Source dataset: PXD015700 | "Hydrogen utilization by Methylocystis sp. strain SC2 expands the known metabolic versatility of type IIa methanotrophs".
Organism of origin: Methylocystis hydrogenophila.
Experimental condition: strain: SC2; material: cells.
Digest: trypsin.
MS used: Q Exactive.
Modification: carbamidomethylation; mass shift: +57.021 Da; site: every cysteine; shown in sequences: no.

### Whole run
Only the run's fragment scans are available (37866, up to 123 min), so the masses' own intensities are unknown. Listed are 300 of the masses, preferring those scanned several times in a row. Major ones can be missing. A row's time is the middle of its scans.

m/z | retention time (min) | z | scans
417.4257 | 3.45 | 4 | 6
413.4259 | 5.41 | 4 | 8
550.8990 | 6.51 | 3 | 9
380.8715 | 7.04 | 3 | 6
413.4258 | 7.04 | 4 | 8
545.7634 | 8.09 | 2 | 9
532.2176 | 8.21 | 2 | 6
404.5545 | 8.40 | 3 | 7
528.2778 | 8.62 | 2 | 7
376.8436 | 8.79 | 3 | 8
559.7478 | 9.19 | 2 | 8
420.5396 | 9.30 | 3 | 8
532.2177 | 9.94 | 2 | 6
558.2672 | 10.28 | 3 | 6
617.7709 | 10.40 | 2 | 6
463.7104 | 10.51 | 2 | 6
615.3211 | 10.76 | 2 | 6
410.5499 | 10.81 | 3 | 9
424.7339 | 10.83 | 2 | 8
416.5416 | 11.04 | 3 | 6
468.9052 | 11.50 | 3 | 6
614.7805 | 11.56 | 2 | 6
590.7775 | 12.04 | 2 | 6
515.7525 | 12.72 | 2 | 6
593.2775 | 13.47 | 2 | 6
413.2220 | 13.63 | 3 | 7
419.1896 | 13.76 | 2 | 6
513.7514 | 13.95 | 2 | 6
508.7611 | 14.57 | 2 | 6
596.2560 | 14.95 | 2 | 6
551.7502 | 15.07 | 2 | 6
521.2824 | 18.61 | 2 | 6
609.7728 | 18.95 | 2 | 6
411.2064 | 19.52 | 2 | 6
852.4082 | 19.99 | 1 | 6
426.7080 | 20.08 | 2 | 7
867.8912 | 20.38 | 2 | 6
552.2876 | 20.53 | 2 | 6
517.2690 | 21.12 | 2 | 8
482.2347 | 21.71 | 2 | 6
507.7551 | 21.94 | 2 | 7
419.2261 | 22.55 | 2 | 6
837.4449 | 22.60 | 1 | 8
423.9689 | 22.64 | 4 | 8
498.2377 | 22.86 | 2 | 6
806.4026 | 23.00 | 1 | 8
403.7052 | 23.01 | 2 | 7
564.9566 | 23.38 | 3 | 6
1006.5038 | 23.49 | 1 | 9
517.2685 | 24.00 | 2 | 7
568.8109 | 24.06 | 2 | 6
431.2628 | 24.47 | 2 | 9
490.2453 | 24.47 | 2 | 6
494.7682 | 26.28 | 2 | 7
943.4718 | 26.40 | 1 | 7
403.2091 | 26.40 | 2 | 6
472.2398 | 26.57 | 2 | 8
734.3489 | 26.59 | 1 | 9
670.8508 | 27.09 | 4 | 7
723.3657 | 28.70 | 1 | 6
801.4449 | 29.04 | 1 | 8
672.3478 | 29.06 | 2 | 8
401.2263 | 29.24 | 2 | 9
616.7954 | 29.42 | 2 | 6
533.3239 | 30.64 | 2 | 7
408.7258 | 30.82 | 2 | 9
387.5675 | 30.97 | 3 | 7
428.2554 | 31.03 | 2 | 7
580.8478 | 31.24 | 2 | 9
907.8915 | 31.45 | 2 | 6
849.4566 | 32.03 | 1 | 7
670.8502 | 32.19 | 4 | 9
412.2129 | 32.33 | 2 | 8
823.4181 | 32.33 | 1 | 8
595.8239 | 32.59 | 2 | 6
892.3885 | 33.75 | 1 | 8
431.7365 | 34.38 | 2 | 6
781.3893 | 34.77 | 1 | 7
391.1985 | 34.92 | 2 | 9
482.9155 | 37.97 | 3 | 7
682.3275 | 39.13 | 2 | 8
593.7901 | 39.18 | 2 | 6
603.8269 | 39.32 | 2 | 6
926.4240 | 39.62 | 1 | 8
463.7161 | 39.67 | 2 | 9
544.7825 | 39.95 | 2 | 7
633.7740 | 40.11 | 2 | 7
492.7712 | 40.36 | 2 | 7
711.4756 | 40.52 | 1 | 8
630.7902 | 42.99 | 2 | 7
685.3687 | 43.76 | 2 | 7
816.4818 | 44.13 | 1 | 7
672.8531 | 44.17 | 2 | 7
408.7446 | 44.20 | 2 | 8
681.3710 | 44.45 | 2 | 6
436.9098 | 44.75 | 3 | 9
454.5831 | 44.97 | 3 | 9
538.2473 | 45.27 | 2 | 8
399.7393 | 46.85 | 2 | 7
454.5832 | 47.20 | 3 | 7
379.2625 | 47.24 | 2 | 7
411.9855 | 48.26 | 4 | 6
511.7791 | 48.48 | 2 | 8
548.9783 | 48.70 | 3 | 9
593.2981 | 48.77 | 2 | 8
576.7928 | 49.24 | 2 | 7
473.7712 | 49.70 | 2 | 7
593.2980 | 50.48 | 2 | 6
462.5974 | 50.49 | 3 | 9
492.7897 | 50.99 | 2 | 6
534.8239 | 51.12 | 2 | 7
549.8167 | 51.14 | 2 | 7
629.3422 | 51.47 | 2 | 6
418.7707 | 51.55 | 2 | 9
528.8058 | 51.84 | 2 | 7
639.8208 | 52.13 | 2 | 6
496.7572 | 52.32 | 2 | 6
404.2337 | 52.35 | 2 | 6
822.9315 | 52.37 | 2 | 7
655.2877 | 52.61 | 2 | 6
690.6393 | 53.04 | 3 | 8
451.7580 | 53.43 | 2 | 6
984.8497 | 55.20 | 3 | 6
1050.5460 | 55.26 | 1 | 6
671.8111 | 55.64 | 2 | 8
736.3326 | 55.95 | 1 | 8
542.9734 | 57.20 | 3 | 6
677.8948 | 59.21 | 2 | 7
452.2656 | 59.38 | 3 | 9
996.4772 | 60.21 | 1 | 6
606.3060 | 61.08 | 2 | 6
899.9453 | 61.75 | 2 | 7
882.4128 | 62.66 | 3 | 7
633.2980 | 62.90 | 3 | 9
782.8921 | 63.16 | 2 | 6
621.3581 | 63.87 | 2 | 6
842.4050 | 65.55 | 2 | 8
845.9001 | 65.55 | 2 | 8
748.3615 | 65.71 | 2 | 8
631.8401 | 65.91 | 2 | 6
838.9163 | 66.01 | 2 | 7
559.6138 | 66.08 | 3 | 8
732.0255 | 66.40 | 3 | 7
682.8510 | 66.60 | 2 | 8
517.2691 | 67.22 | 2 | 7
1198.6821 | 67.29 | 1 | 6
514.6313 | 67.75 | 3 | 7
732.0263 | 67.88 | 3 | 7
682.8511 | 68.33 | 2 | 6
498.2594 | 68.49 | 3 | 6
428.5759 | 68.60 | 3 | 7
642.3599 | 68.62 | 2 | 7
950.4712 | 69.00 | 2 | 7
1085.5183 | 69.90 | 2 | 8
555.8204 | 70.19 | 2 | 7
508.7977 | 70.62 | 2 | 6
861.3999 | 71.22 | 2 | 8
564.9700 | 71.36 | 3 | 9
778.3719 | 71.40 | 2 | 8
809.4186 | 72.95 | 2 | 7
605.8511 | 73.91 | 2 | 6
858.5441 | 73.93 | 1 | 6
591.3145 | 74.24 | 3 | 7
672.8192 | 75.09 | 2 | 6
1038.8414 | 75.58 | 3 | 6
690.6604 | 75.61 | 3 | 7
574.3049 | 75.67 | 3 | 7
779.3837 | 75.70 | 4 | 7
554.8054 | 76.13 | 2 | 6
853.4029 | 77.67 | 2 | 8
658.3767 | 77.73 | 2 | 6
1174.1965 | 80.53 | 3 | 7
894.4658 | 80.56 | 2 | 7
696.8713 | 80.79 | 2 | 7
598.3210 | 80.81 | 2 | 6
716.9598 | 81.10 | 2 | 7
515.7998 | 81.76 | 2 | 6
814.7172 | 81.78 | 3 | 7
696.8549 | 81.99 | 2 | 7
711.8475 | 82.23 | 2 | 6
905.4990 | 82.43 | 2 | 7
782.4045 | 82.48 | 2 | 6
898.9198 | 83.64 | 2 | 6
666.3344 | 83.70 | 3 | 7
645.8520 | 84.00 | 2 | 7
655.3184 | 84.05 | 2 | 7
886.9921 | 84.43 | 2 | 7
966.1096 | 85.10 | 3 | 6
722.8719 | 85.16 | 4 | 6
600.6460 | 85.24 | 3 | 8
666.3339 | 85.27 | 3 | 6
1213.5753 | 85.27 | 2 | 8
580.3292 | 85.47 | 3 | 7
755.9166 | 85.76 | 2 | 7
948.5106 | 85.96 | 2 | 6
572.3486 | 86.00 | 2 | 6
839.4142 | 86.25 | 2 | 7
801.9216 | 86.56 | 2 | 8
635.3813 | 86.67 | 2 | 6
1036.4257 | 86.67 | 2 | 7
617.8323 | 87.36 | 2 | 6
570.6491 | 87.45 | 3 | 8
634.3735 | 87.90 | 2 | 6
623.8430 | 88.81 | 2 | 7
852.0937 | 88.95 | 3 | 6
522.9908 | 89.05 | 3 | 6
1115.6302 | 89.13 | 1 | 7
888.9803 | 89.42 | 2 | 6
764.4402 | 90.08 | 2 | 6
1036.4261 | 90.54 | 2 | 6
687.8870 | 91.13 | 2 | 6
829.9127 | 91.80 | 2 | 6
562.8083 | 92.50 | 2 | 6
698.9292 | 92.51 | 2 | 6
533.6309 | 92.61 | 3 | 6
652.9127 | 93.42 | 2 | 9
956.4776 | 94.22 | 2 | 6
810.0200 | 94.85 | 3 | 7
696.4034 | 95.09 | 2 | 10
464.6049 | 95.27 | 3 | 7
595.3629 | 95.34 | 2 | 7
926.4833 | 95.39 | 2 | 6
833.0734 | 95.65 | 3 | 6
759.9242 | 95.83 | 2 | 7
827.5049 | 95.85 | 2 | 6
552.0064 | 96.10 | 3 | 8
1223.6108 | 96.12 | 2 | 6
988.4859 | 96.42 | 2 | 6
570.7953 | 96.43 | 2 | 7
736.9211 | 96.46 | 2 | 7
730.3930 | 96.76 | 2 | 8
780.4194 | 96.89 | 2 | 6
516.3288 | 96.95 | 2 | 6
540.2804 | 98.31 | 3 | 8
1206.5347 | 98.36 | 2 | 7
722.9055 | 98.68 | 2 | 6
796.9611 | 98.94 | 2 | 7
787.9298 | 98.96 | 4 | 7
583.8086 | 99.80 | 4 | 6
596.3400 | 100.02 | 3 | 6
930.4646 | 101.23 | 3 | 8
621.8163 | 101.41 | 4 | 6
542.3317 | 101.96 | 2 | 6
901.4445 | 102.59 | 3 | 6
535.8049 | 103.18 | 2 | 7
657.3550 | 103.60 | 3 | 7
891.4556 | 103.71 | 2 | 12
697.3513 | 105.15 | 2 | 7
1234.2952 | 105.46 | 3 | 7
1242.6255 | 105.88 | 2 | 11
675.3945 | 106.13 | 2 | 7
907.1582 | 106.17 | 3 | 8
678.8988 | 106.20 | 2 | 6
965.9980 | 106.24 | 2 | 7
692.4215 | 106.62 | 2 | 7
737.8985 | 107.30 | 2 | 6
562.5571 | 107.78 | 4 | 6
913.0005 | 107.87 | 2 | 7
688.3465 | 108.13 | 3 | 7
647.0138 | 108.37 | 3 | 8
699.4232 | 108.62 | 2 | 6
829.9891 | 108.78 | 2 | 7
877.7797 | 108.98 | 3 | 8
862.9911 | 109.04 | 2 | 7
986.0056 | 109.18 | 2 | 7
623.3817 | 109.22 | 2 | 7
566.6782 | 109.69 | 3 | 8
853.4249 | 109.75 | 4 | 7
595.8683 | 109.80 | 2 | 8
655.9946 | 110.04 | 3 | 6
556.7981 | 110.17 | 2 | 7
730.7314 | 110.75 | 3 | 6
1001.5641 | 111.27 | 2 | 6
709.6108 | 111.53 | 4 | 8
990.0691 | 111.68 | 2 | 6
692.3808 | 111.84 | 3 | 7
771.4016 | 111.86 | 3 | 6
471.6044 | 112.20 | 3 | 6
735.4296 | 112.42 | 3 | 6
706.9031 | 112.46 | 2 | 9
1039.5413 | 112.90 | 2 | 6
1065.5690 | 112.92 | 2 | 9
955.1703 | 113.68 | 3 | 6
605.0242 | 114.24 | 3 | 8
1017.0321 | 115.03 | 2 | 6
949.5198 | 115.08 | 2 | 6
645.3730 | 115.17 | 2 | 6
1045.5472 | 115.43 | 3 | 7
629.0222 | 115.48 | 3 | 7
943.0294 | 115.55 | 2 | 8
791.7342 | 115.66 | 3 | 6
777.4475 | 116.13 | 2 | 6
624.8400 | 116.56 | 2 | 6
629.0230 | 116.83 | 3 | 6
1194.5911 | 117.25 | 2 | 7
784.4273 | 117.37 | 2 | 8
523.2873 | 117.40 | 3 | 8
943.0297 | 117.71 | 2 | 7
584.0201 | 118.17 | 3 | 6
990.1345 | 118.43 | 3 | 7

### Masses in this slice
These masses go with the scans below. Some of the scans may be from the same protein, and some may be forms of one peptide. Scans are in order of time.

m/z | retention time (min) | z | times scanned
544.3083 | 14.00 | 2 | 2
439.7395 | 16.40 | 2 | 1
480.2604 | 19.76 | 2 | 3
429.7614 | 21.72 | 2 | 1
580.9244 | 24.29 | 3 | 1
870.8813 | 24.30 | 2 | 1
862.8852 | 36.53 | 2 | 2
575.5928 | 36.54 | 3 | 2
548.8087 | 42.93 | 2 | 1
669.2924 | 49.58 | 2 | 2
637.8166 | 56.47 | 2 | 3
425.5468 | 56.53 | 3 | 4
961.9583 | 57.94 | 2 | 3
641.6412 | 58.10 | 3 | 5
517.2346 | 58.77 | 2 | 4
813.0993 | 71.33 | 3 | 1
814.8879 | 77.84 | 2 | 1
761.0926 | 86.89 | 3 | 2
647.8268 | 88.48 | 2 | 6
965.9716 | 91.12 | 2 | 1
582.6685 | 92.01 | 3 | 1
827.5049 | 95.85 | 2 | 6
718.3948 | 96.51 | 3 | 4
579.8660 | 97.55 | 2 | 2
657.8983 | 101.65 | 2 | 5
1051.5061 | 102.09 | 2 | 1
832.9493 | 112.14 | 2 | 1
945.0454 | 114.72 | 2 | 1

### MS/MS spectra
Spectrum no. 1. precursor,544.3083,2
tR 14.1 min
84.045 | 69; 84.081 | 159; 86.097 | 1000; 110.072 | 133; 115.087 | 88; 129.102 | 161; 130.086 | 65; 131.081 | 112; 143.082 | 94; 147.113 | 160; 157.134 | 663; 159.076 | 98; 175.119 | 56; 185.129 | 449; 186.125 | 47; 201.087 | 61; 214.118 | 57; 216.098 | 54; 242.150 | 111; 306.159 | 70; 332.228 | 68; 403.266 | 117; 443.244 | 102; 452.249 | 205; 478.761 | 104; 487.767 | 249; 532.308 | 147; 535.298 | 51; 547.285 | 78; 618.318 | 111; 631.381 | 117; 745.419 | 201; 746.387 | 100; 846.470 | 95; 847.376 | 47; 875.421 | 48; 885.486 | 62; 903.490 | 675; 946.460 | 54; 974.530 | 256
ID: LAGTNVEAGKK
Posterior probability: 0.99
Annotation:
mz,ion
86.10,Imm-L/I
903.49,y(9)
157.13,a(2)
185.13,b(2)
974.53,y(10)
487.77,y(10)^2
452.25,y(9)^2
745.42,y(7)
129.10,y(1)-H2O
147.11,y(1)
84.08,Imm-K-NH3
532.31,y(5)
403.27,y(4)
631.38,y(6)
131.08,internal-GT-CO
242.15,b(3)
478.76,y(10)-H2O^2
443.24,y(9)-H2O^2
159.08,internal-GT
846.47,y(8)
84.05,Imm-E-H2O
332.23,y(3)
130.09,y(1)-NH3
885.49,y(9)-H2O
201.09,internal-EA
214.12,internal-NV
216.10,internal-TN
535.30,precursor-H2O^2
186.13,internal-GK

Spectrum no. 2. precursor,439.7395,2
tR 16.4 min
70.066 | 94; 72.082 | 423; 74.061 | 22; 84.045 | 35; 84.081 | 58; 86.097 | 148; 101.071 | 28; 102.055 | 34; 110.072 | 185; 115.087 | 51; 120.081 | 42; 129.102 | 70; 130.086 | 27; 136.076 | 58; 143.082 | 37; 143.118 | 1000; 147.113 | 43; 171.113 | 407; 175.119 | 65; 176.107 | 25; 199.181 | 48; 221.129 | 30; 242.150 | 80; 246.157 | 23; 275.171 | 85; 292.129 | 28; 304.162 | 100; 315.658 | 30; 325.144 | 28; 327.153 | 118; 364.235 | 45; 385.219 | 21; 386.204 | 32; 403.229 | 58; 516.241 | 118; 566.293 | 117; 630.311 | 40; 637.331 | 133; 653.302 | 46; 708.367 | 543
ID: AVAAYQGAK
Posterior probability: 0.99
Annotation:
mz,ion
143.12,a(2)
708.37,y(7)
72.08,Imm-V
171.11,b(2)
637.33,y(6)
566.29,y(5)
275.17,y(3)
242.15,b(3)
129.10,y(1)-H2O
403.23,y(4)
136.08,Imm-Y
84.08,Imm-K-NH3
115.09,internal-AA-CO
147.11,y(1)
143.08,internal-AA
84.05,Imm-Q-NH3
386.20,y(4)-NH3
292.13,internal-YQ
101.07,Imm-Q
130.09,y(1)-NH3
385.22,y(4)-H2O

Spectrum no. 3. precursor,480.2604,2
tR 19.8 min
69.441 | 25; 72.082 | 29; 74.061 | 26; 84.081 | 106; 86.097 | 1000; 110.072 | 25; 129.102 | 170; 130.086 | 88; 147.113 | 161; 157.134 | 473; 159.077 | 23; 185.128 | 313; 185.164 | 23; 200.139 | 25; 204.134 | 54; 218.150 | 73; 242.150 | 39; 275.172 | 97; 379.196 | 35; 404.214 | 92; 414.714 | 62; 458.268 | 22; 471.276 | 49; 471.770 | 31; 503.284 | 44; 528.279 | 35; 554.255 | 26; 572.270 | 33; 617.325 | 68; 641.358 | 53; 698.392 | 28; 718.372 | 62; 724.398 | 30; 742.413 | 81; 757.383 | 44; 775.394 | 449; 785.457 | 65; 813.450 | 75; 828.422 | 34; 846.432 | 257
Against scan 1, this peptide measures about 128.10 Da lighter. The peaks in common include scan 1's b(2), b(3) and y(1). Moved by the same mass: scan 1's y(3) to 204.13 (y(2) here), y(4) to 275.17 (y(3) here), y(5) to 404.21 (y(4) here), y(6) to 503.28 (y(5) here), y(7) to 617.33 (y(6) here).
ID: LAGTNVEAGK
Posterior probability: 0.99
Annotation:
mz,ion
86.10,Imm-L/I
157.13,a(2)
775.39,y(8)
185.13,b(2)
846.43,y(9)
129.10,y(1)-H2O
147.11,y(1)
84.08,Imm-K-NH3
275.17,y(3)
404.21,y(4)
130.09,y(1)-NH3
617.33,y(6)
414.71,y(9)-H2O^2
718.37,y(7)
204.13,y(2)
757.38,y(8)-H2O
503.28,y(5)
242.15,b(3)
379.20,y(8)-H2O^2
828.42,y(9)-H2O
72.08,Imm-V
74.06,Imm-T
159.08,internal-GT

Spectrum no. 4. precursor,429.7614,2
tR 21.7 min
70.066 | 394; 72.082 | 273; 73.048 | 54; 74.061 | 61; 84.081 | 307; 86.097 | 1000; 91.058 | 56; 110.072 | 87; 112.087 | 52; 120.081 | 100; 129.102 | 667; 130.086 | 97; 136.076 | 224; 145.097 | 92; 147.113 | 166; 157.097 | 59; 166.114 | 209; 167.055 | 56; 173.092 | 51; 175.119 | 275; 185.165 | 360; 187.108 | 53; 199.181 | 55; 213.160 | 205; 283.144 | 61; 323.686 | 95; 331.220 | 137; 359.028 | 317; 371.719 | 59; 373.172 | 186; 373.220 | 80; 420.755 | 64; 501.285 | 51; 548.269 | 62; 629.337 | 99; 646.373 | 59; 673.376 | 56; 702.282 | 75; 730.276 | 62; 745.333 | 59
ID: LVLSDRR
Posterior probability: 0.65
Annotation:
mz,ion
86.10,Imm-L/I
185.17,a(2)
175.12,y(1)
72.08,Imm-V
213.16,b(2)
331.22,y(2)
629.34,y(5)-NH3
323.69,y(5)^2
373.22,y(6)^2
420.76,precursor-H2O^2
112.09,Imm-R-NH3

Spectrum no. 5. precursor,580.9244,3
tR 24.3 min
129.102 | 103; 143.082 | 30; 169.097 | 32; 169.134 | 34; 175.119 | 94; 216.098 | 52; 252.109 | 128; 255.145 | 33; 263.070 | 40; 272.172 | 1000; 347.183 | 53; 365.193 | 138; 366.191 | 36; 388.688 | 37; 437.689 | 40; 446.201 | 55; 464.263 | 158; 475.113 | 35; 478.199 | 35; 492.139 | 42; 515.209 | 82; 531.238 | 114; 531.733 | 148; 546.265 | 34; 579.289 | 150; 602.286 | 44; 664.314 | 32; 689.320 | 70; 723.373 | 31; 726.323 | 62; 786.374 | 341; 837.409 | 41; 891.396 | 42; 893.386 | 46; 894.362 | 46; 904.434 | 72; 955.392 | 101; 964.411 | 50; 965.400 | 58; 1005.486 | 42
ID: HNIVDM[+15.9949]NDPSQSDPR
Posterior probability: 0.99
Annotation:
mz,ion
272.17,y(2)
786.37,y(7)
464.26,b(4)
579.29,b(5)
365.19,b(3)
252.11,b(2)
955.39,b(8)
175.12,y(1)
515.21,internal-PSQSD
689.32,y(6)
726.32,b(6)
347.18,b(3)-H2O
216.10,internal-SQ
602.29,y(5)
891.40,b(8)-CH4SO
492.14,internal-DM[+15.9949]ND
263.07,internal-DM[+15.9949]
478.20,b(8)^2
255.15,y(2)-NH3

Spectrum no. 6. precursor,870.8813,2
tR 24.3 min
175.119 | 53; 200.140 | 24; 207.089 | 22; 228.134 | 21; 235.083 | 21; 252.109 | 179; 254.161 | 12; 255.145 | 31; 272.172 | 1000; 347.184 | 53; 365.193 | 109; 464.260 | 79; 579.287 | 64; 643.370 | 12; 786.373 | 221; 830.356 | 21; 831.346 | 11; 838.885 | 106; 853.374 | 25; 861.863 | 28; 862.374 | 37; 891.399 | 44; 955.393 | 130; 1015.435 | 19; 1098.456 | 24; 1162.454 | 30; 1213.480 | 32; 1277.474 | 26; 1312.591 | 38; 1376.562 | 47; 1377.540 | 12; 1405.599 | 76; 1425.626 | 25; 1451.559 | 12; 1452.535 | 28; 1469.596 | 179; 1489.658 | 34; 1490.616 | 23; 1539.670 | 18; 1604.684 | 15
Same neutral mass as scan 5, in a different charge state and at about the same time. Shared peaks include scan 5's b(2), b(3), b(4), b(5), b(8), y(1), y(2) and y(7).
ID: HNIVDM[+15.9949]NDPSQSDPR
Posterior probability: 0.99
Annotation:
mz,ion
272.17,y(2)
786.37,y(7)
252.11,b(2)
1469.60,b(13)
955.39,b(8)
365.19,b(3)
838.89,precursor-CH4SO^2
464.26,b(4)
1405.60,b(13)-CH4SO
579.29,b(5)
347.18,b(3)-H2O
175.12,y(1)
1376.56,y(12)
891.40,b(8)-CH4SO
862.37,precursor-NH3^2
1489.66,y(13)
255.15,y(2)-NH3
200.14,internal-NI-CO
235.08,b(2)-NH3
228.13,internal-NI
1015.44,y(9)
254.16,y(2)-H2O

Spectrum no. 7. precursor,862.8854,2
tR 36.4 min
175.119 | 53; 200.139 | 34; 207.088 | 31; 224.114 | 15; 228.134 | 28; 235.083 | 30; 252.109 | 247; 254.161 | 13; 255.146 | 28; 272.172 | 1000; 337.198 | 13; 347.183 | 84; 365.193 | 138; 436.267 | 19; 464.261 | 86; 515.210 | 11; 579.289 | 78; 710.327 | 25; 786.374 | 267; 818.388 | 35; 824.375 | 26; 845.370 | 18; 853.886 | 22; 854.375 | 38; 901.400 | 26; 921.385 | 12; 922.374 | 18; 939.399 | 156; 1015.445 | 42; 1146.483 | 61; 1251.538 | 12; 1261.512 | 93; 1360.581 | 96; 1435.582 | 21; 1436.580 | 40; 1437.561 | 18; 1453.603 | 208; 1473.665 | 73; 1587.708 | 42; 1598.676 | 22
Relative to scan 6, this peptide measures about 15.99 Da lighter. Shared peaks include scan 6's b(2), b(3), b(4), b(5), y(1), y(2), y(7) and y(9). Shifted by that mass: that scan's b(8) to 939.40, b(13) to 1453.60, y(12) to 1360.58, y(13) to 1473.67.
ID: HNIVDMNDPSQSDPR
Posterior probability: 0.99
Annotation:
mz,ion
272.17,y(2)
786.37,y(7)
252.11,b(2)
1453.60,b(13)
939.40,b(8)
365.19,b(3)
1360.58,y(12)
1261.51,y(11)
464.26,b(4)
347.18,b(3)-H2O
579.29,b(5)
1473.67,y(13)
1146.48,y(10)
175.12,y(1)
1587.71,y(14)
1015.45,y(9)
1436.58,b(13)-NH3
854.38,precursor-NH3^2
200.14,internal-NI-CO
235.08,b(2)-NH3
255.15,y(2)-NH3
228.13,internal-NI
824.38,b(7)
901.40,y(8)
710.33,b(6)
853.89,precursor-H2O^2
1435.58,b(13)-H2O
436.27,a(4)
922.37,b(8)-NH3
224.11,a(2)
337.20,a(3)
254.16,y(2)-H2O
1251.54,b(11)
921.39,b(8)-H2O
515.21,internal-PSQSD

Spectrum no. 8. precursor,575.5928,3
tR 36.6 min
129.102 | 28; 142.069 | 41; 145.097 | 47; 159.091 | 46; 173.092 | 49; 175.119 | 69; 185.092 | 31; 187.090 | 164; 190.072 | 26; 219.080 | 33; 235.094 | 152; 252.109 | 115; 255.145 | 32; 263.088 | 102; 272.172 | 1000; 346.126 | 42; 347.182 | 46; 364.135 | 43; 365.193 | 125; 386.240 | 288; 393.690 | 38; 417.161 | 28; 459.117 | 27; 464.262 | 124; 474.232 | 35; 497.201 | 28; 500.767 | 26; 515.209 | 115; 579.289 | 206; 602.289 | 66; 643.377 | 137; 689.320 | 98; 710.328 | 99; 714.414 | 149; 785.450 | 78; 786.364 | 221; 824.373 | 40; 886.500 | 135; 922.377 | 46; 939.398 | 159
The same neutral mass as scan 7, at another charge and at about the same time. Recurring here: that scan's b(3), b(4), b(5), b(6), b(7), b(8), y(1) and y(2).
ID: HNIVDMNDPSQSDPR
Posterior probability: 0.99
Annotation:
mz,ion
272.17,y(2)
579.29,b(5)
939.40,b(8)
365.19,b(3)
464.26,b(4)
252.11,b(2)
515.21,internal-PSQSD
710.33,b(6)
689.32,y(6)
175.12,y(1)
602.29,y(5)
922.38,b(8)-NH3
347.18,b(3)-H2O
824.37,b(7)
393.69,y(7)^2
474.23,y(4)
255.15,y(2)-NH3
185.09,internal-PS

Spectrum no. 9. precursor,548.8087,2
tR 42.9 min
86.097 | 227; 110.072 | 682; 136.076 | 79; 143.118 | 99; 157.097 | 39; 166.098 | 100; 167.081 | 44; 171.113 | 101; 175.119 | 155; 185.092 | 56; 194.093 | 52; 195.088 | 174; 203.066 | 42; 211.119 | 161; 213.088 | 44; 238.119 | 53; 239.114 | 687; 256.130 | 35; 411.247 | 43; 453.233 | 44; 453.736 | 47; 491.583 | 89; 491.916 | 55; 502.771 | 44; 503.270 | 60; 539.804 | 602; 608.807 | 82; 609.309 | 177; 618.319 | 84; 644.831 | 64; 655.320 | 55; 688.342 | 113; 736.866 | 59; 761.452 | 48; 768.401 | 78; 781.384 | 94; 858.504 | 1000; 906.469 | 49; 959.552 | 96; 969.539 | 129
ID: HTPSVLSLSR
Posterior probability: 0.90
Annotation:
mz,ion
858.50,y(8)
239.11,b(2)
110.07,Imm-H
539.80,precursor-H2O^2
86.10,Imm-L/I
211.12,a(2)
175.12,y(1)
959.55,y(9)
185.09,internal-PS
761.45,y(7)
167.08,internal-PS-H2O
157.10,internal-PS-CO

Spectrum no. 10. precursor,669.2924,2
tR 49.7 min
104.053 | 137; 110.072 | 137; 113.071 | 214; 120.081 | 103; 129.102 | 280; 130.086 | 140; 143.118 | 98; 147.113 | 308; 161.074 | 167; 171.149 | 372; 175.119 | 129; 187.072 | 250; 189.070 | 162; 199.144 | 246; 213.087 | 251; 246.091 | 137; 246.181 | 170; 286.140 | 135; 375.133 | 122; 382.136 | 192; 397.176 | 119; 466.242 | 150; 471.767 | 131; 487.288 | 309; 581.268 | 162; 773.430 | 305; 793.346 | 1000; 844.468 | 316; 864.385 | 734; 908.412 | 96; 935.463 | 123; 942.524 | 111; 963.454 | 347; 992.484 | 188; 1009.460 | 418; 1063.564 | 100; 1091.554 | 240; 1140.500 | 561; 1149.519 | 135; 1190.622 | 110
ID: GMGEVAPDDFSGR
Posterior probability: 0.99
Annotation:
mz,ion
793.35,y(7)
864.39,y(8)
963.45,y(9)
161.07,a(2)
189.07,b(2)
581.27,y(5)
466.24,y(4)
104.05,Imm-M
246.09,b(3)
1149.52,y(11)
286.14,internal-GEV
175.12,y(1)
375.13,b(4)
397.18,y(7)^2
120.08,Imm-F

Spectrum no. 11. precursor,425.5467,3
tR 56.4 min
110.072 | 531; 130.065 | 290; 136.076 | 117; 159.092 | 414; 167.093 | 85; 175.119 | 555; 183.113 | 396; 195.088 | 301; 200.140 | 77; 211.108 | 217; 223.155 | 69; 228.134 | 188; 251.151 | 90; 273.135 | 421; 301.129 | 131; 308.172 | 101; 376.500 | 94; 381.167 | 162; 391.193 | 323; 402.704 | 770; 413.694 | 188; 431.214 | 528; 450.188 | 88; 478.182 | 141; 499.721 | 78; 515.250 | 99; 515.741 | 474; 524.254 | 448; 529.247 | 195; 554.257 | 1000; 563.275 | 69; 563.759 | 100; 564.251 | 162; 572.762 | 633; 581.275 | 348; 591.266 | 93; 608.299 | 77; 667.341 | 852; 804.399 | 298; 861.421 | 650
ID: LNWGHLYTDR
Posterior probability: 0.99
Annotation:
mz,ion
554.26,y(4)
667.34,y(5)
402.70,y(6)^2
861.42,y(7)
572.76,y(9)-NH3^2
175.12,y(1)
110.07,Imm-H
431.21,y(7)^2
515.74,y(8)-NH3^2
524.25,y(8)^2
273.14,internal-NW-CO
159.09,Imm-W
581.28,y(9)^2
391.19,y(3)
195.09,internal-GH
804.40,y(6)
211.11,b(2)-NH3
228.13,b(2)
381.17,internal-WGH
301.13,internal-NW
136.08,Imm-Y
308.17,internal-GHL
515.25,y(8)-H2O^2
591.27,b(5)-NH3
251.15,internal-HL
167.09,internal-GH-CO
608.30,b(5)
200.14,a(2)
223.16,internal-HL-CO

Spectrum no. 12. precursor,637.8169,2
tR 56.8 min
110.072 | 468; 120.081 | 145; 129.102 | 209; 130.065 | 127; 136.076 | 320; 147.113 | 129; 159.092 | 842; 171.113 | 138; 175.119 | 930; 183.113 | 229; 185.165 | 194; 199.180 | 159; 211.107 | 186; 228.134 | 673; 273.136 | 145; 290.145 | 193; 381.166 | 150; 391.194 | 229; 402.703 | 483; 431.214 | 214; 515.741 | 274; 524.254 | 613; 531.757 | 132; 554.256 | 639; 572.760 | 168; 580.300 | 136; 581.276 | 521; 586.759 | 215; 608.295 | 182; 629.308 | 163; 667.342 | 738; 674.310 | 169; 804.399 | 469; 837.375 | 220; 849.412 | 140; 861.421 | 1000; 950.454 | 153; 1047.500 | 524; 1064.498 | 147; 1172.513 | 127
The same neutral mass as scan 11, at another charge and at about the same time. The peaks in common include that scan's y(4), y(5), y(6), y(6)^2, y(7), y(7)^2, y(8)^2 and y(9)^2.
ID: LNWGHLYTDR
Posterior probability: 0.99
Annotation:
mz,ion
861.42,y(7)
175.12,y(1)
159.09,Imm-W
667.34,y(5)
228.13,b(2)
554.26,y(4)
524.25,y(8)^2
1047.50,y(8)
581.28,y(9)^2
402.70,y(6)^2
804.40,y(6)
110.07,Imm-H
136.08,Imm-Y
515.74,y(8)-NH3^2
391.19,y(3)
431.21,y(7)^2
290.15,y(2)
211.11,b(2)-NH3
608.30,b(5)
572.76,y(9)-NH3^2
629.31,precursor-NH3^2
381.17,internal-WGH
580.30,a(5)

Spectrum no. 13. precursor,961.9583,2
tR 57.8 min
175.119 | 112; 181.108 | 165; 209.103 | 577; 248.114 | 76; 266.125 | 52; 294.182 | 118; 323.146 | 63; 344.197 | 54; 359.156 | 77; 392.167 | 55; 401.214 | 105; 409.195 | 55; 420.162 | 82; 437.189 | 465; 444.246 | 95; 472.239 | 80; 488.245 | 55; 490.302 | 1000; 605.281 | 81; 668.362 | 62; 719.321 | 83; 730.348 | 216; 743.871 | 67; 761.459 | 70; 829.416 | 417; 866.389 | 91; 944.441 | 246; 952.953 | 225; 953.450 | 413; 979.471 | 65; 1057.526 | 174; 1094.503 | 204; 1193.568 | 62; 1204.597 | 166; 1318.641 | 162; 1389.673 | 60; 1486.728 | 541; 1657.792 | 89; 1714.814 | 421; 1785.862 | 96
ID: HAGGNPANFLDVGGGASPER
Posterior probability: 0.99
Annotation:
mz,ion
209.10,b(2)
1486.73,y(15)
437.19,b(5)
1714.81,y(18)
829.42,y(9)
953.45,precursor-NH3^2
944.44,y(10)
952.95,precursor-H2O^2
730.35,y(8)
1094.50,b(11)
1057.53,y(11)
1204.60,y(12)
181.11,a(2)
1318.64,y(13)
175.12,y(1)
401.21,y(3)
1785.86,y(19)
866.39,b(9)
1657.79,y(17)
719.32,b(8)
420.16,b(5)-NH3
605.28,b(7)
248.11,b(3)-H2O
743.87,y(15)^2
979.47,b(10)
323.15,b(4)
1193.57,b(12)
1389.67,y(14)
488.25,y(4)
409.20,a(5)
266.13,b(3)

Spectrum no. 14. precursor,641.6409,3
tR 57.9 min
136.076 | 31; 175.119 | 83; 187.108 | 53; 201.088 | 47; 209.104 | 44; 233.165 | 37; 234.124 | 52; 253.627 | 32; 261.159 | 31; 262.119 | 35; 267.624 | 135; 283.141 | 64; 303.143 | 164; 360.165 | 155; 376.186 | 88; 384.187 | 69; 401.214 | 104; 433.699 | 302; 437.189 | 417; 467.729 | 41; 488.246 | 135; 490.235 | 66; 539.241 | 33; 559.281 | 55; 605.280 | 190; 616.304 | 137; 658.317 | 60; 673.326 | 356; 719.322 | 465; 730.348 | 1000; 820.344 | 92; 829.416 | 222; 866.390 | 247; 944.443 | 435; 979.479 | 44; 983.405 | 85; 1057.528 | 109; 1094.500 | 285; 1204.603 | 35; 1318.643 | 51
Same neutral mass as scan 13, at another charge and at about the same time. Shared peaks include that scan's y(3), y(4), y(8), y(9), y(10), y(11), y(12) and y(13).
ID: HAGGNPANFLDVGGGASPER
Posterior probability: 0.99
Annotation:
mz,ion
730.35,y(8)
719.32,b(8)
944.44,y(10)
437.19,b(5)
673.33,y(7)
433.70,b(9)^2
1094.50,b(11)
866.39,b(9)
829.42,y(9)
605.28,b(7)
303.14,b(7)^2
360.17,b(8)^2
616.30,y(6)
488.25,y(4)
267.62,b(6)^2
1057.53,y(11)
401.21,y(3)
376.19,internal-FLD
175.12,y(1)
384.19,y(3)-NH3
283.14,internal-NPA
658.32,internal-PANFLD
559.28,y(5)
234.12,internal-NF-CO
1318.64,y(13)
209.10,b(2)
979.48,b(10)
233.17,internal-FL-CO
1204.60,y(12)
262.12,internal-NF
539.24,b(11)-NH3^2
261.16,internal-FL

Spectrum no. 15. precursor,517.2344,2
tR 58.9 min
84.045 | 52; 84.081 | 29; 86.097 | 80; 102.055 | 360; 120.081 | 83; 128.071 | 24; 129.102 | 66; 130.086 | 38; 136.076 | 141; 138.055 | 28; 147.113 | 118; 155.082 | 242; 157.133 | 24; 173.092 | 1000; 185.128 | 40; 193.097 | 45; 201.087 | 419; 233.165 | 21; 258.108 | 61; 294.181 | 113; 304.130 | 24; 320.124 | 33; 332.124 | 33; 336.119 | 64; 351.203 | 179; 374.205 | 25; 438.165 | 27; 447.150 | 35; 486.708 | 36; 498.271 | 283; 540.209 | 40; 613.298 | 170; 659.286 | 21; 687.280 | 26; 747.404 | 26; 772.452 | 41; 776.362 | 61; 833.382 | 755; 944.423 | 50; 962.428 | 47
ID: AEGYDFGFK
Posterior probability: 0.99
Annotation:
mz,ion
173.09,a(2)
833.38,y(7)
201.09,b(2)
102.06,Imm-E
498.27,y(4)
351.20,y(3)
613.30,y(5)
136.08,Imm-Y
147.11,y(1)
294.18,y(2)
120.08,Imm-F
129.10,y(1)-H2O
336.12,internal-GYD
258.11,b(3)
776.36,y(6)
84.05,Imm-E-H2O
944.42,y(8)-H2O
962.43,y(8)
130.09,y(1)-NH3
320.12,internal-DFG
84.08,Imm-K-NH3

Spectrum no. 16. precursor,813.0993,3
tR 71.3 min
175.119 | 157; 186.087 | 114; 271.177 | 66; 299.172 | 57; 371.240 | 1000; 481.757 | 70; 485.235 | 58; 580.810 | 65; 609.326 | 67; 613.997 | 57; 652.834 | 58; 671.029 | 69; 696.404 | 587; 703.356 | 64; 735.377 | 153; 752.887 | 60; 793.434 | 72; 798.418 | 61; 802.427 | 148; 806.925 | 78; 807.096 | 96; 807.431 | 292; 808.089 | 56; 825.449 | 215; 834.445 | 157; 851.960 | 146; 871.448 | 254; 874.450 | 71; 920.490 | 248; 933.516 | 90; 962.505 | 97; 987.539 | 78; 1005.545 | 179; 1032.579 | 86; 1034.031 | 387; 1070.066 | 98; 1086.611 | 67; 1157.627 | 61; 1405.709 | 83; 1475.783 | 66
ID: GGALEGLHVVVTSGPTHEPIDPVR
Posterior probability: 0.99
Annotation:
mz,ion
371.24,y(3)
696.40,y(6)
1034.03,b(21)^2
807.43,precursor-NH3^3
871.45,b(18)^2
920.49,y(17)^2
825.45,y(7)
1005.55,y(19)^2
175.12,y(1)
834.45,b(9)
735.38,b(8)
802.43,y(15)^2
851.96,y(16)^2
186.09,b(3)
1070.07,y(20)^2
962.51,y(8)
807.10,precursor-H2O^3
933.52,b(10)
1032.58,b(11)
1405.71,y(13)
806.93,b(17)^2
481.76,y(8)^2
1475.78,b(16)
271.18,a(4)
580.81,y(10)^2
703.36,y(13)^2
752.89,y(14)^2
485.24,b(6)
652.83,y(12)^2
299.17,b(4)

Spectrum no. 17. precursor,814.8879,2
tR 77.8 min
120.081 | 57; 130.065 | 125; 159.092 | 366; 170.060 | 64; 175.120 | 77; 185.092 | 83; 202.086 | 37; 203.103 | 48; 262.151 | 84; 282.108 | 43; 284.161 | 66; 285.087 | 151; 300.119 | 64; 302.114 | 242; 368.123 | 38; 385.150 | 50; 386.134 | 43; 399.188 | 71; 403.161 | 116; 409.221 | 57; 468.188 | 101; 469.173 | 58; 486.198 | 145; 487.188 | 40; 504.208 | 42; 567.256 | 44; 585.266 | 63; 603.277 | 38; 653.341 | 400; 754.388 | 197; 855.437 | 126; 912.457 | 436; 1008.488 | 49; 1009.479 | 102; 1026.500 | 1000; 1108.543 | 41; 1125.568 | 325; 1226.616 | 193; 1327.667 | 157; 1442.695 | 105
ID: WDTTVNGTTPFFSR
Posterior probability: 0.99
Annotation:
mz,ion
1026.50,y(9)
912.46,y(8)
653.34,y(5)
159.09,Imm-W
1125.57,y(10)
302.11,b(2)
754.39,y(6)
1226.62,y(11)
1327.67,y(12)
486.20,b(4)-H2O
855.44,y(7)
403.16,b(3)
1442.70,y(13)
1009.48,y(9)-NH3
262.15,y(2)
185.09,internal-TT-H2O
175.12,y(1)
585.27,b(5)-H2O
120.08,Imm-F
409.22,y(3)
385.15,b(3)-H2O
1008.49,y(9)-H2O
203.10,internal-TT
504.21,b(4)
1108.54,y(10)-NH3
603.28,b(5)

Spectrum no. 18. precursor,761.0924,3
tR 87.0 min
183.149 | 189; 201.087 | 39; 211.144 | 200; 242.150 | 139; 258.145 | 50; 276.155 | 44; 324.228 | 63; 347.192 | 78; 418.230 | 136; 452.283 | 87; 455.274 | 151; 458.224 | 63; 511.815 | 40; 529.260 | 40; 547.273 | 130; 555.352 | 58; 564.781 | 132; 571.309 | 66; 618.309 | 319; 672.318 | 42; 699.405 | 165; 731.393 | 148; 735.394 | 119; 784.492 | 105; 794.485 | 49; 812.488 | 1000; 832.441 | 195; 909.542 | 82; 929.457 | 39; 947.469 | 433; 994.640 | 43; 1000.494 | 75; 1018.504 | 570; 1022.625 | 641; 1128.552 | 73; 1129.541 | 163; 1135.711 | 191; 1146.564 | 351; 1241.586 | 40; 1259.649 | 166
ID: KIIAESGIPIIQADTLAEAAEK
Posterior probability: 0.99
Annotation:
mz,ion
812.49,b(8)
1022.63,b(10)
1018.50,y(10)
947.47,y(9)
1146.56,y(11)
618.31,y(6)
211.14,internal-IP
832.44,y(8)
1135.71,b(11)
183.15,internal-IP-CO
1259.65,y(12)
699.41,b(7)
1129.54,y(11)-NH3
455.27,b(9)^2
731.39,y(7)
242.15,internal-IQ
418.23,y(4)
564.78,y(11)-H2O^2
547.27,y(5)
735.39,y(14)^2
784.49,a(8)
909.54,b(9)
347.19,y(3)
1000.49,y(10)-H2O
1128.55,y(11)-H2O
324.23,internal-IPI
555.35,b(5)
258.15,y(2)-H2O
794.49,b(8)-H2O
276.16,y(2)
511.82,b(10)^2
529.26,y(5)-H2O
929.46,y(9)-H2O
201.09,internal-AE

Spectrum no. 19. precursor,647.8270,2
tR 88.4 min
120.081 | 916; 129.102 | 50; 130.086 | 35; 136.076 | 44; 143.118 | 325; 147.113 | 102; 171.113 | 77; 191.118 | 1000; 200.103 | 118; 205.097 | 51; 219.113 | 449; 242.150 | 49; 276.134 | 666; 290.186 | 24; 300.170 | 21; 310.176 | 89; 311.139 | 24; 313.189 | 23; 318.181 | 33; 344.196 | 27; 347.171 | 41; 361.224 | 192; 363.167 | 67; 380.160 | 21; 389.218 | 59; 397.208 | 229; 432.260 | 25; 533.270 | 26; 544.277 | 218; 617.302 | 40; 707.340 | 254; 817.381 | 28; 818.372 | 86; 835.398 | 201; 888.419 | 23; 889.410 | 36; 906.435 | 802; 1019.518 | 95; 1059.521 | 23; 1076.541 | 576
ID: AFGIAQYFSYK
Posterior probability: 0.99
Annotation:
mz,ion
191.12,a(2)
120.08,Imm-F
906.44,y(7)
276.13,b(3)
1076.54,y(9)
219.11,b(2)
143.12,internal-GI-CO
707.34,y(5)
397.21,y(3)
544.28,y(4)
835.40,y(6)
361.22,a(4)
200.10,internal-AQ
147.11,y(1)
1019.52,y(8)
310.18,y(2)
818.37,y(6)-NH3
171.11,internal-GI
363.17,internal-AQY
389.22,b(4)
205.10,internal-FG
129.10,y(1)-H2O
242.15,internal-GIA
136.08,Imm-Y
889.41,y(7)-NH3
130.09,y(1)-NH3
318.18,internal-FGI
817.38,y(6)-H2O
311.14,internal-YF
888.42,y(7)-H2O
313.19,internal-IAQ
1059.52,y(9)-NH3

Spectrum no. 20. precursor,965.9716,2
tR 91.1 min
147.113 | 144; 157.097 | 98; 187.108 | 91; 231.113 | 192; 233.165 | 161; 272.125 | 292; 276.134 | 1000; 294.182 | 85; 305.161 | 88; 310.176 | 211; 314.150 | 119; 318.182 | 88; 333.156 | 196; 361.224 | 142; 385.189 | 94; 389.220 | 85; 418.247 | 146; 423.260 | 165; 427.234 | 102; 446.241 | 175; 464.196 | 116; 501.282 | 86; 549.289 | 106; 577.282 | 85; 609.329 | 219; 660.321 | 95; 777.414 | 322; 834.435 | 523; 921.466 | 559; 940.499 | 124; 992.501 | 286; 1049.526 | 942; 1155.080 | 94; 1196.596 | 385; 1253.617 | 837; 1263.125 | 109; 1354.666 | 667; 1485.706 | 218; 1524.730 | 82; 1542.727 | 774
ID: unknown

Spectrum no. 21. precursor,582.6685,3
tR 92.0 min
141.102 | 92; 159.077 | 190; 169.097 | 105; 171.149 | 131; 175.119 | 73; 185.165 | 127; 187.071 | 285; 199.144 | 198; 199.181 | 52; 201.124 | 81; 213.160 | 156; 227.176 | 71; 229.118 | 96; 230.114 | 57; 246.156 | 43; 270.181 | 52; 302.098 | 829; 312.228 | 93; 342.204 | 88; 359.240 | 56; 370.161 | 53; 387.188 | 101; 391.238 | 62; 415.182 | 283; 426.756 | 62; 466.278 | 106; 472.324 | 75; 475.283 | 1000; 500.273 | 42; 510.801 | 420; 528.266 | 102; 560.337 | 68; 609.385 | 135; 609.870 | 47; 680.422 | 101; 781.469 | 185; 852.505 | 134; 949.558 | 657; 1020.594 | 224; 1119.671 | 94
ID: DADLLVVAPATAHILAR
Posterior probability: 0.99
Annotation:
mz,ion
475.28,y(9)^2
302.10,b(3)
949.56,y(9)
510.80,y(10)^2
187.07,b(2)
415.18,b(4)
1020.59,y(10)
199.14,internal-VV
159.08,a(2)
781.47,y(7)
213.16,internal-LV
609.39,y(5)
852.51,y(8)
171.15,internal-VV-CO
185.17,internal-LV-CO
466.28,y(9)-H2O^2
169.10,internal-AP
528.27,b(5)
680.42,y(6)
387.19,a(4)
229.12,internal-DL
1119.67,y(11)
312.23,internal-LVV
141.10,internal-AP-CO
342.20,internal-DLL
201.12,internal-DL-CO
472.32,y(4)
175.12,y(1)
227.18,internal-LL
560.34,y(11)^2
391.24,y(7)^2
426.76,y(8)^2
359.24,y(3)
270.18,internal-VVA
199.18,internal-LL-CO
609.87,y(12)^2
246.16,y(2)
500.27,a(5)

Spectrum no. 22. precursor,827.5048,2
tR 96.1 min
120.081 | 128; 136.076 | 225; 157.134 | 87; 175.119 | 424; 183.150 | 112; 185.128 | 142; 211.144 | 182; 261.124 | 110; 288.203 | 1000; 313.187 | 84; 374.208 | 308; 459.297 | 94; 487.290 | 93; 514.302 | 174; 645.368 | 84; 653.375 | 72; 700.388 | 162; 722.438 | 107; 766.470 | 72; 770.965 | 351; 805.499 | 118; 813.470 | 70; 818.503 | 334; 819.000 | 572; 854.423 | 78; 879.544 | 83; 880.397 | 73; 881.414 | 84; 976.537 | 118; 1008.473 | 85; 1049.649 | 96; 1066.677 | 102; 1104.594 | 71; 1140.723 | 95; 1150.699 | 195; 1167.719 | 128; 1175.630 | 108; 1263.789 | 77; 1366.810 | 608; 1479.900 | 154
ID: LPYITGLIIRPELR
Posterior probability: 0.99
Annotation:
mz,ion
288.20,y(2)
1366.81,b(12)
819.00,precursor-NH3^2
175.12,y(1)
770.97,y(13)^2
818.50,precursor-H2O^2
374.21,b(3)
136.08,Imm-Y
1150.70,y(10)-NH3
211.14,b(2)
514.30,y(4)
1479.90,b(13)
1167.72,y(10)
183.15,a(2)
261.12,internal-PY
722.44,y(12)^2
1066.68,y(9)
1049.65,y(9)-NH3
1140.72,b(10)
459.30,a(4)
487.29,b(4)
645.37,b(6)
879.54,y(7)-NH3
1263.79,y(11)-NH3
653.38,y(5)-NH3

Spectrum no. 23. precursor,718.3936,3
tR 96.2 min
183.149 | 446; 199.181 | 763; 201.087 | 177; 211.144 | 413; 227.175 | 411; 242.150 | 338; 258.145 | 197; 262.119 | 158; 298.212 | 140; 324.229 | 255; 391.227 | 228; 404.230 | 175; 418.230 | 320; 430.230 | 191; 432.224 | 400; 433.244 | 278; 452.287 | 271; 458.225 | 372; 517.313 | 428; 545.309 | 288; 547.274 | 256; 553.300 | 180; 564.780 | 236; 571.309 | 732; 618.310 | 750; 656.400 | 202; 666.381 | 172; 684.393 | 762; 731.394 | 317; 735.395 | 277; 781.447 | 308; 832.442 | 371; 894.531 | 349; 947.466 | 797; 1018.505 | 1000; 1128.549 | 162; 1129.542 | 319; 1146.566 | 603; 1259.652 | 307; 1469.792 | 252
Against scan 18, this peptide measures about 128.10 Da lighter. Shared peaks include scan 18's y(6), y(7), y(8), y(9), y(10), y(11), y(12) and y(14)^2. Moved by the same mass: scan 18's b(7) to 571.31 (b(6) here), b(8) to 684.39 (b(7) here), b(9) to 781.45 (b(8) here), b(10) to 894.53 (b(9) here).
ID: IIAESGIPIIQADTLAEAAEK
Posterior probability: 0.99
Annotation:
mz,ion
1018.51,y(10)
947.47,y(9)
199.18,a(2)
684.39,b(7)
618.31,y(6)
571.31,b(6)
1146.57,y(11)
183.15,internal-IP-CO
211.14,internal-IP
227.18,b(2)
832.44,y(8)
894.53,b(9)
242.15,internal-IQ
418.23,y(4)
1129.54,y(11)-NH3
731.39,y(7)
781.45,b(8)
1259.65,y(12)
735.40,y(14)^2
452.29,internal-PIIQ
547.27,y(5)
324.23,internal-IPI
1469.79,y(14)
564.78,y(11)-H2O^2
656.40,a(7)
258.15,y(2)-H2O
553.30,b(6)-H2O
201.09,internal-AE
666.38,b(7)-H2O
1128.55,y(11)-H2O
298.21,b(3)

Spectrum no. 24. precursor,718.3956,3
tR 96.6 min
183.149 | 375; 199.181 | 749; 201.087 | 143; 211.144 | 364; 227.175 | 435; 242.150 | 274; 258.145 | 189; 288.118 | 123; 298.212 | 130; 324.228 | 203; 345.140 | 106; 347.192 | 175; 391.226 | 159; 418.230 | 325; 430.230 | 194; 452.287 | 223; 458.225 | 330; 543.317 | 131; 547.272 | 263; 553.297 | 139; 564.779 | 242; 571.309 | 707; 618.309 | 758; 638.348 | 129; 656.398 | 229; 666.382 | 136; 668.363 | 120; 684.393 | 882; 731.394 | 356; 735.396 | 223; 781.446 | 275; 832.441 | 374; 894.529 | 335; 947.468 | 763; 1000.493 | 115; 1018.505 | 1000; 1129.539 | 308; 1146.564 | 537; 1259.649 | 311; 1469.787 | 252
Same precursor as scan 23 and at about the same time. Recurring here: that scan's y(7), y(8), y(9), y(10), y(11), y(12), y(14) and y(14)^2.
ID: IIAESGIPIIQADTLAEAAEK
Posterior probability: 0.99
Annotation:
mz,ion
1018.51,y(10)
684.39,b(7)
947.47,y(9)
618.31,y(6)
199.18,a(2)
571.31,b(6)
1146.56,y(11)
227.18,b(2)
183.15,internal-IP-CO
832.44,y(8)
211.14,internal-IP
731.39,y(7)
894.53,b(9)
418.23,y(4)
1259.65,y(12)
1129.54,y(11)-NH3
781.45,b(8)
242.15,internal-IQ
547.27,y(5)
1469.79,y(14)
564.78,y(11)-H2O^2
656.40,a(7)
735.40,y(14)^2
452.29,internal-PIIQ
324.23,internal-IPI
258.15,y(2)-H2O
347.19,y(3)
201.09,internal-AE
553.30,b(6)-H2O
666.38,b(7)-H2O
543.32,a(6)
298.21,b(3)
638.35,internal-PIIQAD
288.12,internal-AES
1000.49,y(10)-H2O
345.14,internal-AESG

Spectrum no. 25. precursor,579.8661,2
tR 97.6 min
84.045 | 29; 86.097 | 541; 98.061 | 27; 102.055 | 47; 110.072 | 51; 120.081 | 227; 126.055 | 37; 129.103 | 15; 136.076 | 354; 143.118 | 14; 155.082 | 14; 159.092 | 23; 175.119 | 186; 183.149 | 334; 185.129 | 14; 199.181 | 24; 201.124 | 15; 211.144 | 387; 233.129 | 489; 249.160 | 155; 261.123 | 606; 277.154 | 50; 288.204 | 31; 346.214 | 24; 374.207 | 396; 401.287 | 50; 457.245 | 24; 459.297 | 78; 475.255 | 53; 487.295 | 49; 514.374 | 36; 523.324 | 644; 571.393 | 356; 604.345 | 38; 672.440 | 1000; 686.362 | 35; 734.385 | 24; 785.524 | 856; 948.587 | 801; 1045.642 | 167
Compared with scan 22, the neutral mass is about 495.28 Da lighter. The peaks in common include scan 22's b(2), b(3), b(4), y(1) and y(2). Shifted by that mass, divided by the ion's charge: that scan's y(9) to 571.39 (y(5) here), y(10) to 672.44 (y(6) here), y(13)^2 to 523.32 (y(9)^2 here).
ID: LPYITGLIIR
Posterior probability: 0.99
Annotation:
mz,ion
672.44,y(6)
785.52,y(7)
948.59,y(8)
523.32,y(9)^2
261.12,internal-PY
86.10,Imm-L/I
233.13,internal-PY-CO
374.21,b(3)
211.14,b(2)
571.39,y(5)
136.08,Imm-Y
183.15,a(2)
175.12,y(1)
1045.64,y(9)
249.16,internal-YI-CO
459.30,a(4)
475.26,internal-PYIT
401.29,y(3)
277.15,internal-YI
487.30,b(4)
514.37,y(4)
288.20,y(2)
346.21,a(3)

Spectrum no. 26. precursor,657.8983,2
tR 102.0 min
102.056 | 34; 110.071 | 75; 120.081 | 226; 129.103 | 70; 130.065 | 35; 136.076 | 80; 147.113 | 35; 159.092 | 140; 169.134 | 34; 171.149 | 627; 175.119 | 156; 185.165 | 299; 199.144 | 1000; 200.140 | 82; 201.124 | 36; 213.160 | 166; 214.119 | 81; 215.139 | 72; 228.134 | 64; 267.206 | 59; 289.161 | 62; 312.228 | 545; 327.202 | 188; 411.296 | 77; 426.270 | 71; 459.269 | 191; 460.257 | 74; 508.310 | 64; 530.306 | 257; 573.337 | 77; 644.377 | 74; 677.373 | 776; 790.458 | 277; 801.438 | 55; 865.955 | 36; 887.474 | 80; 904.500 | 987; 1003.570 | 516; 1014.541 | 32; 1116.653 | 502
ID: VVLVNIFAGINR
Posterior probability: 0.99
Annotation:
mz,ion
199.14,b(2)
904.50,y(8)
677.37,y(6)
171.15,a(2)
312.23,b(3)
1003.57,y(9)
1116.65,y(10)
185.17,internal-VL-CO
790.46,y(7)
530.31,y(5)
120.08,Imm-F
459.27,y(4)
327.20,internal-LVN
213.16,internal-VL
175.12,y(1)
200.14,internal-NI-CO
214.12,internal-VN
887.47,y(8)-NH3
411.30,b(4)
426.27,internal-VLVN
228.13,internal-NI
508.31,b(5)-NH3
289.16,y(2)

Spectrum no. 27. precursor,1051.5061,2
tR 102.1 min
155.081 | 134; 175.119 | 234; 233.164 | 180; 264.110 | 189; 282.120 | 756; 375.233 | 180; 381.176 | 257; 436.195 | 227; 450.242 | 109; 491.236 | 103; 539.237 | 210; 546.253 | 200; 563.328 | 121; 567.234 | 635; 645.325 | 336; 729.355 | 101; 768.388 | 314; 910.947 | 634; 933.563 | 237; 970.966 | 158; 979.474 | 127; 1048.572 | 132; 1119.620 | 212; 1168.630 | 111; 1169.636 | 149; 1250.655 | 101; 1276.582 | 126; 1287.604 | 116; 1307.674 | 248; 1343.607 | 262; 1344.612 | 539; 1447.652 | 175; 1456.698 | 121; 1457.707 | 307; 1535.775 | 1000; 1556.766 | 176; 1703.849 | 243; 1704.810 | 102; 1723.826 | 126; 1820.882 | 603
ID: SGHPGMPMGMADVATVLFQR
Posterior probability: 0.99
Annotation:
mz,ion
1535.78,y(14)
282.12,b(3)
567.23,b(6)
910.95,y(17)^2
1820.88,y(17)
768.39,y(14)^2
1307.67,y(12)
933.56,y(8)
175.12,y(1)
436.20,b(5)
1119.62,y(10)
539.24,a(6)
264.11,b(3)-H2O
970.97,y(18)-NH3^2
155.08,internal-PG
1048.57,y(9)
979.47,y(18)^2
1723.83,y(16)
563.33,y(4)
450.24,y(3)
1250.66,y(11)

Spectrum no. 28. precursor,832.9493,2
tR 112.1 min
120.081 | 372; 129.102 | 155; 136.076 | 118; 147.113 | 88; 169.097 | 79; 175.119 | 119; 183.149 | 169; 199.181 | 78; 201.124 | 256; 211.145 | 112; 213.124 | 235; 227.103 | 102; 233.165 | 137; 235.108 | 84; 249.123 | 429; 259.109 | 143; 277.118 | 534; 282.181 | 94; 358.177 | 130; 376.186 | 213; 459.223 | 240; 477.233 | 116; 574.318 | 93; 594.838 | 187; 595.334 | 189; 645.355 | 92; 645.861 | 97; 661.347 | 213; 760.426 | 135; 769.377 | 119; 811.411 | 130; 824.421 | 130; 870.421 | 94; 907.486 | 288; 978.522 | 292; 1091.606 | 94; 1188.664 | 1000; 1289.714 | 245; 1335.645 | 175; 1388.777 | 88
ID: EFVTPLAFVSLANEK
Posterior probability: 0.99
Annotation:
mz,ion
1188.66,y(11)
277.12,b(2)
249.12,a(2)
120.08,Imm-F
978.52,y(9)
907.49,y(8)
201.12,internal-VT
1289.71,y(12)
459.22,b(4)-H2O
661.35,y(6)
376.19,b(3)
595.33,y(11)^2 iso1
594.84,y(11)^2
183.15,internal-PL-CO
129.10,y(1)-H2O
259.11,b(2)-H2O
760.43,y(7)
358.18,b(3)-H2O
477.23,b(4)
211.15,internal-PL
645.86,y(12)^2 iso1
1091.61,y(10)
282.18,internal-PLA
574.32,y(5)
645.36,y(12)^2
1388.78,y(13)
147.11,y(1)

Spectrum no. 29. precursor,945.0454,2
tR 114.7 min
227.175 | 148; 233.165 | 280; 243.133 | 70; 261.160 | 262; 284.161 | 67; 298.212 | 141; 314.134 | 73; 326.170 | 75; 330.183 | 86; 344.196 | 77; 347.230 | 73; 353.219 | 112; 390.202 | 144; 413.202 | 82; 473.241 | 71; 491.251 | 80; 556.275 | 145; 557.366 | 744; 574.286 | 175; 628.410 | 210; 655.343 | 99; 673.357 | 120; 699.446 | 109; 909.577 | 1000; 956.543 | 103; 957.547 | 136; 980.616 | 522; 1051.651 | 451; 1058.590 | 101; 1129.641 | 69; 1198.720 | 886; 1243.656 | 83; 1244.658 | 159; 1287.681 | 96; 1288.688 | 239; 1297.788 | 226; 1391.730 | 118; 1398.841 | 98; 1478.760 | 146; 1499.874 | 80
ID: no confident match

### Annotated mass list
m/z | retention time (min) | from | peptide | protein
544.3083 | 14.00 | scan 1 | LAGTNVEAGKK | sucC
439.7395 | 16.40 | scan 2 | AVAAYQGAK | sucC
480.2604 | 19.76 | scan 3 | LAGTNVEAGK | sucC
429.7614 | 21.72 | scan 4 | LVLSDRR (uncertain) | sucC, if the peptide is right
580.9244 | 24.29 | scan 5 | HNIVDM[+15.9949]NDPSQSDPR | sucC
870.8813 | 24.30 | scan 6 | HNIVDM[+15.9949]NDPSQSDPR | sucC
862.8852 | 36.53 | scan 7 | HNIVDMNDPSQSDPR | sucC
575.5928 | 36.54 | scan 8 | HNIVDMNDPSQSDPR | sucC
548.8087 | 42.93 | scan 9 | HTPSVLSLSR | tkt
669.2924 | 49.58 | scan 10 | GMGEVAPDDFSGR | a variant or close relative of tkt
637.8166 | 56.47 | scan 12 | LNWGHLYTDR | Outer membrane beta-barrel protein (A0ABX6EMC8)
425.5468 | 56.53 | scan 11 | LNWGHLYTDR | Outer membrane beta-barrel protein (A0ABX6EMC8)
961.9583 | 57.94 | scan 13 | HAGGNPANFLDVGGGASPER | sucC
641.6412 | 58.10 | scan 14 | HAGGNPANFLDVGGGASPER | sucC
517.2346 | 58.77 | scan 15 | AEGYDFGFK | Outer membrane beta-barrel protein (A0ABX6EMC8)
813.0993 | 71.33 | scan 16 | GGALEGLHVVVTSGPTHEPIDPVR | coaBC
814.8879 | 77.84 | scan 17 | WDTTVNGTTPFFSR | Outer membrane beta-barrel protein (A0ABX6EMC8)
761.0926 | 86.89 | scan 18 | KIIAESGIPIIQADTLAEAAEK | sucC
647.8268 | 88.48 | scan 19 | AFGIAQYFSYK | Outer membrane beta-barrel protein (A0ABX6EMC8)
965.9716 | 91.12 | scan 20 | unlabelled | -
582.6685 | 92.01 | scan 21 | DADLLVVAPATAHILAR | coaBC
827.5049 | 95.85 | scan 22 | LPYITGLIIRPELR | Outer membrane beta-barrel protein (A0ABX6EMC8)
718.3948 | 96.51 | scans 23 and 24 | IIAESGIPIIQADTLAEAAEK | sucC
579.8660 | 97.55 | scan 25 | LPYITGLIIR | Outer membrane beta-barrel protein (A0ABX6EMC8)
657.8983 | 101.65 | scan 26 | VVLVNIFAGINR | sucC
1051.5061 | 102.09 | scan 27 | SGHPGMPMGMADVATVLFQR | a variant or close relative of tkt
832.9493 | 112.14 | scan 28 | EFVTPLAFVSLANEK | coaBC
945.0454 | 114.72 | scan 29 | unlabelled | -

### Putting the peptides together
- Scans 1, 2, 3, 5, 6, 7, 8, 13, 14, 18, 23, 24 and 26: 8 peptides of Succinate--CoA ligase [ADP-forming] subunit beta (sucC, A0ABX6EIR5, Methylocystis rosea). These scans cover residues 227-241, 278-297, 313-324 and 350-390 of its 390 residues. Scan 4 may belong here too.
- Scans 9, 10 and 27: 3 peptides of Transketolase (tkt, A0ABX6EL86, Methylocystis rosea) or of its close relatives.
- Scans 11, 12, 15, 17, 19, 22 and 25: 6 peptides of Outer membrane beta-barrel protein (F7D13_14785, A0ABX6EMC8, Methylocystis rosea). These scans cover residues 64-73, 94-102, 379-389 and 470-497 of its 518 residues.
- Scans 16, 21 and 28: 3 peptides of Coenzyme A biosynthesis bifunctional protein CoaBC (coaBC, A0A3G8M3H4, Methylocystis rosea). These scans cover residues 52-66, 88-104 and 203-226 of its 421 residues.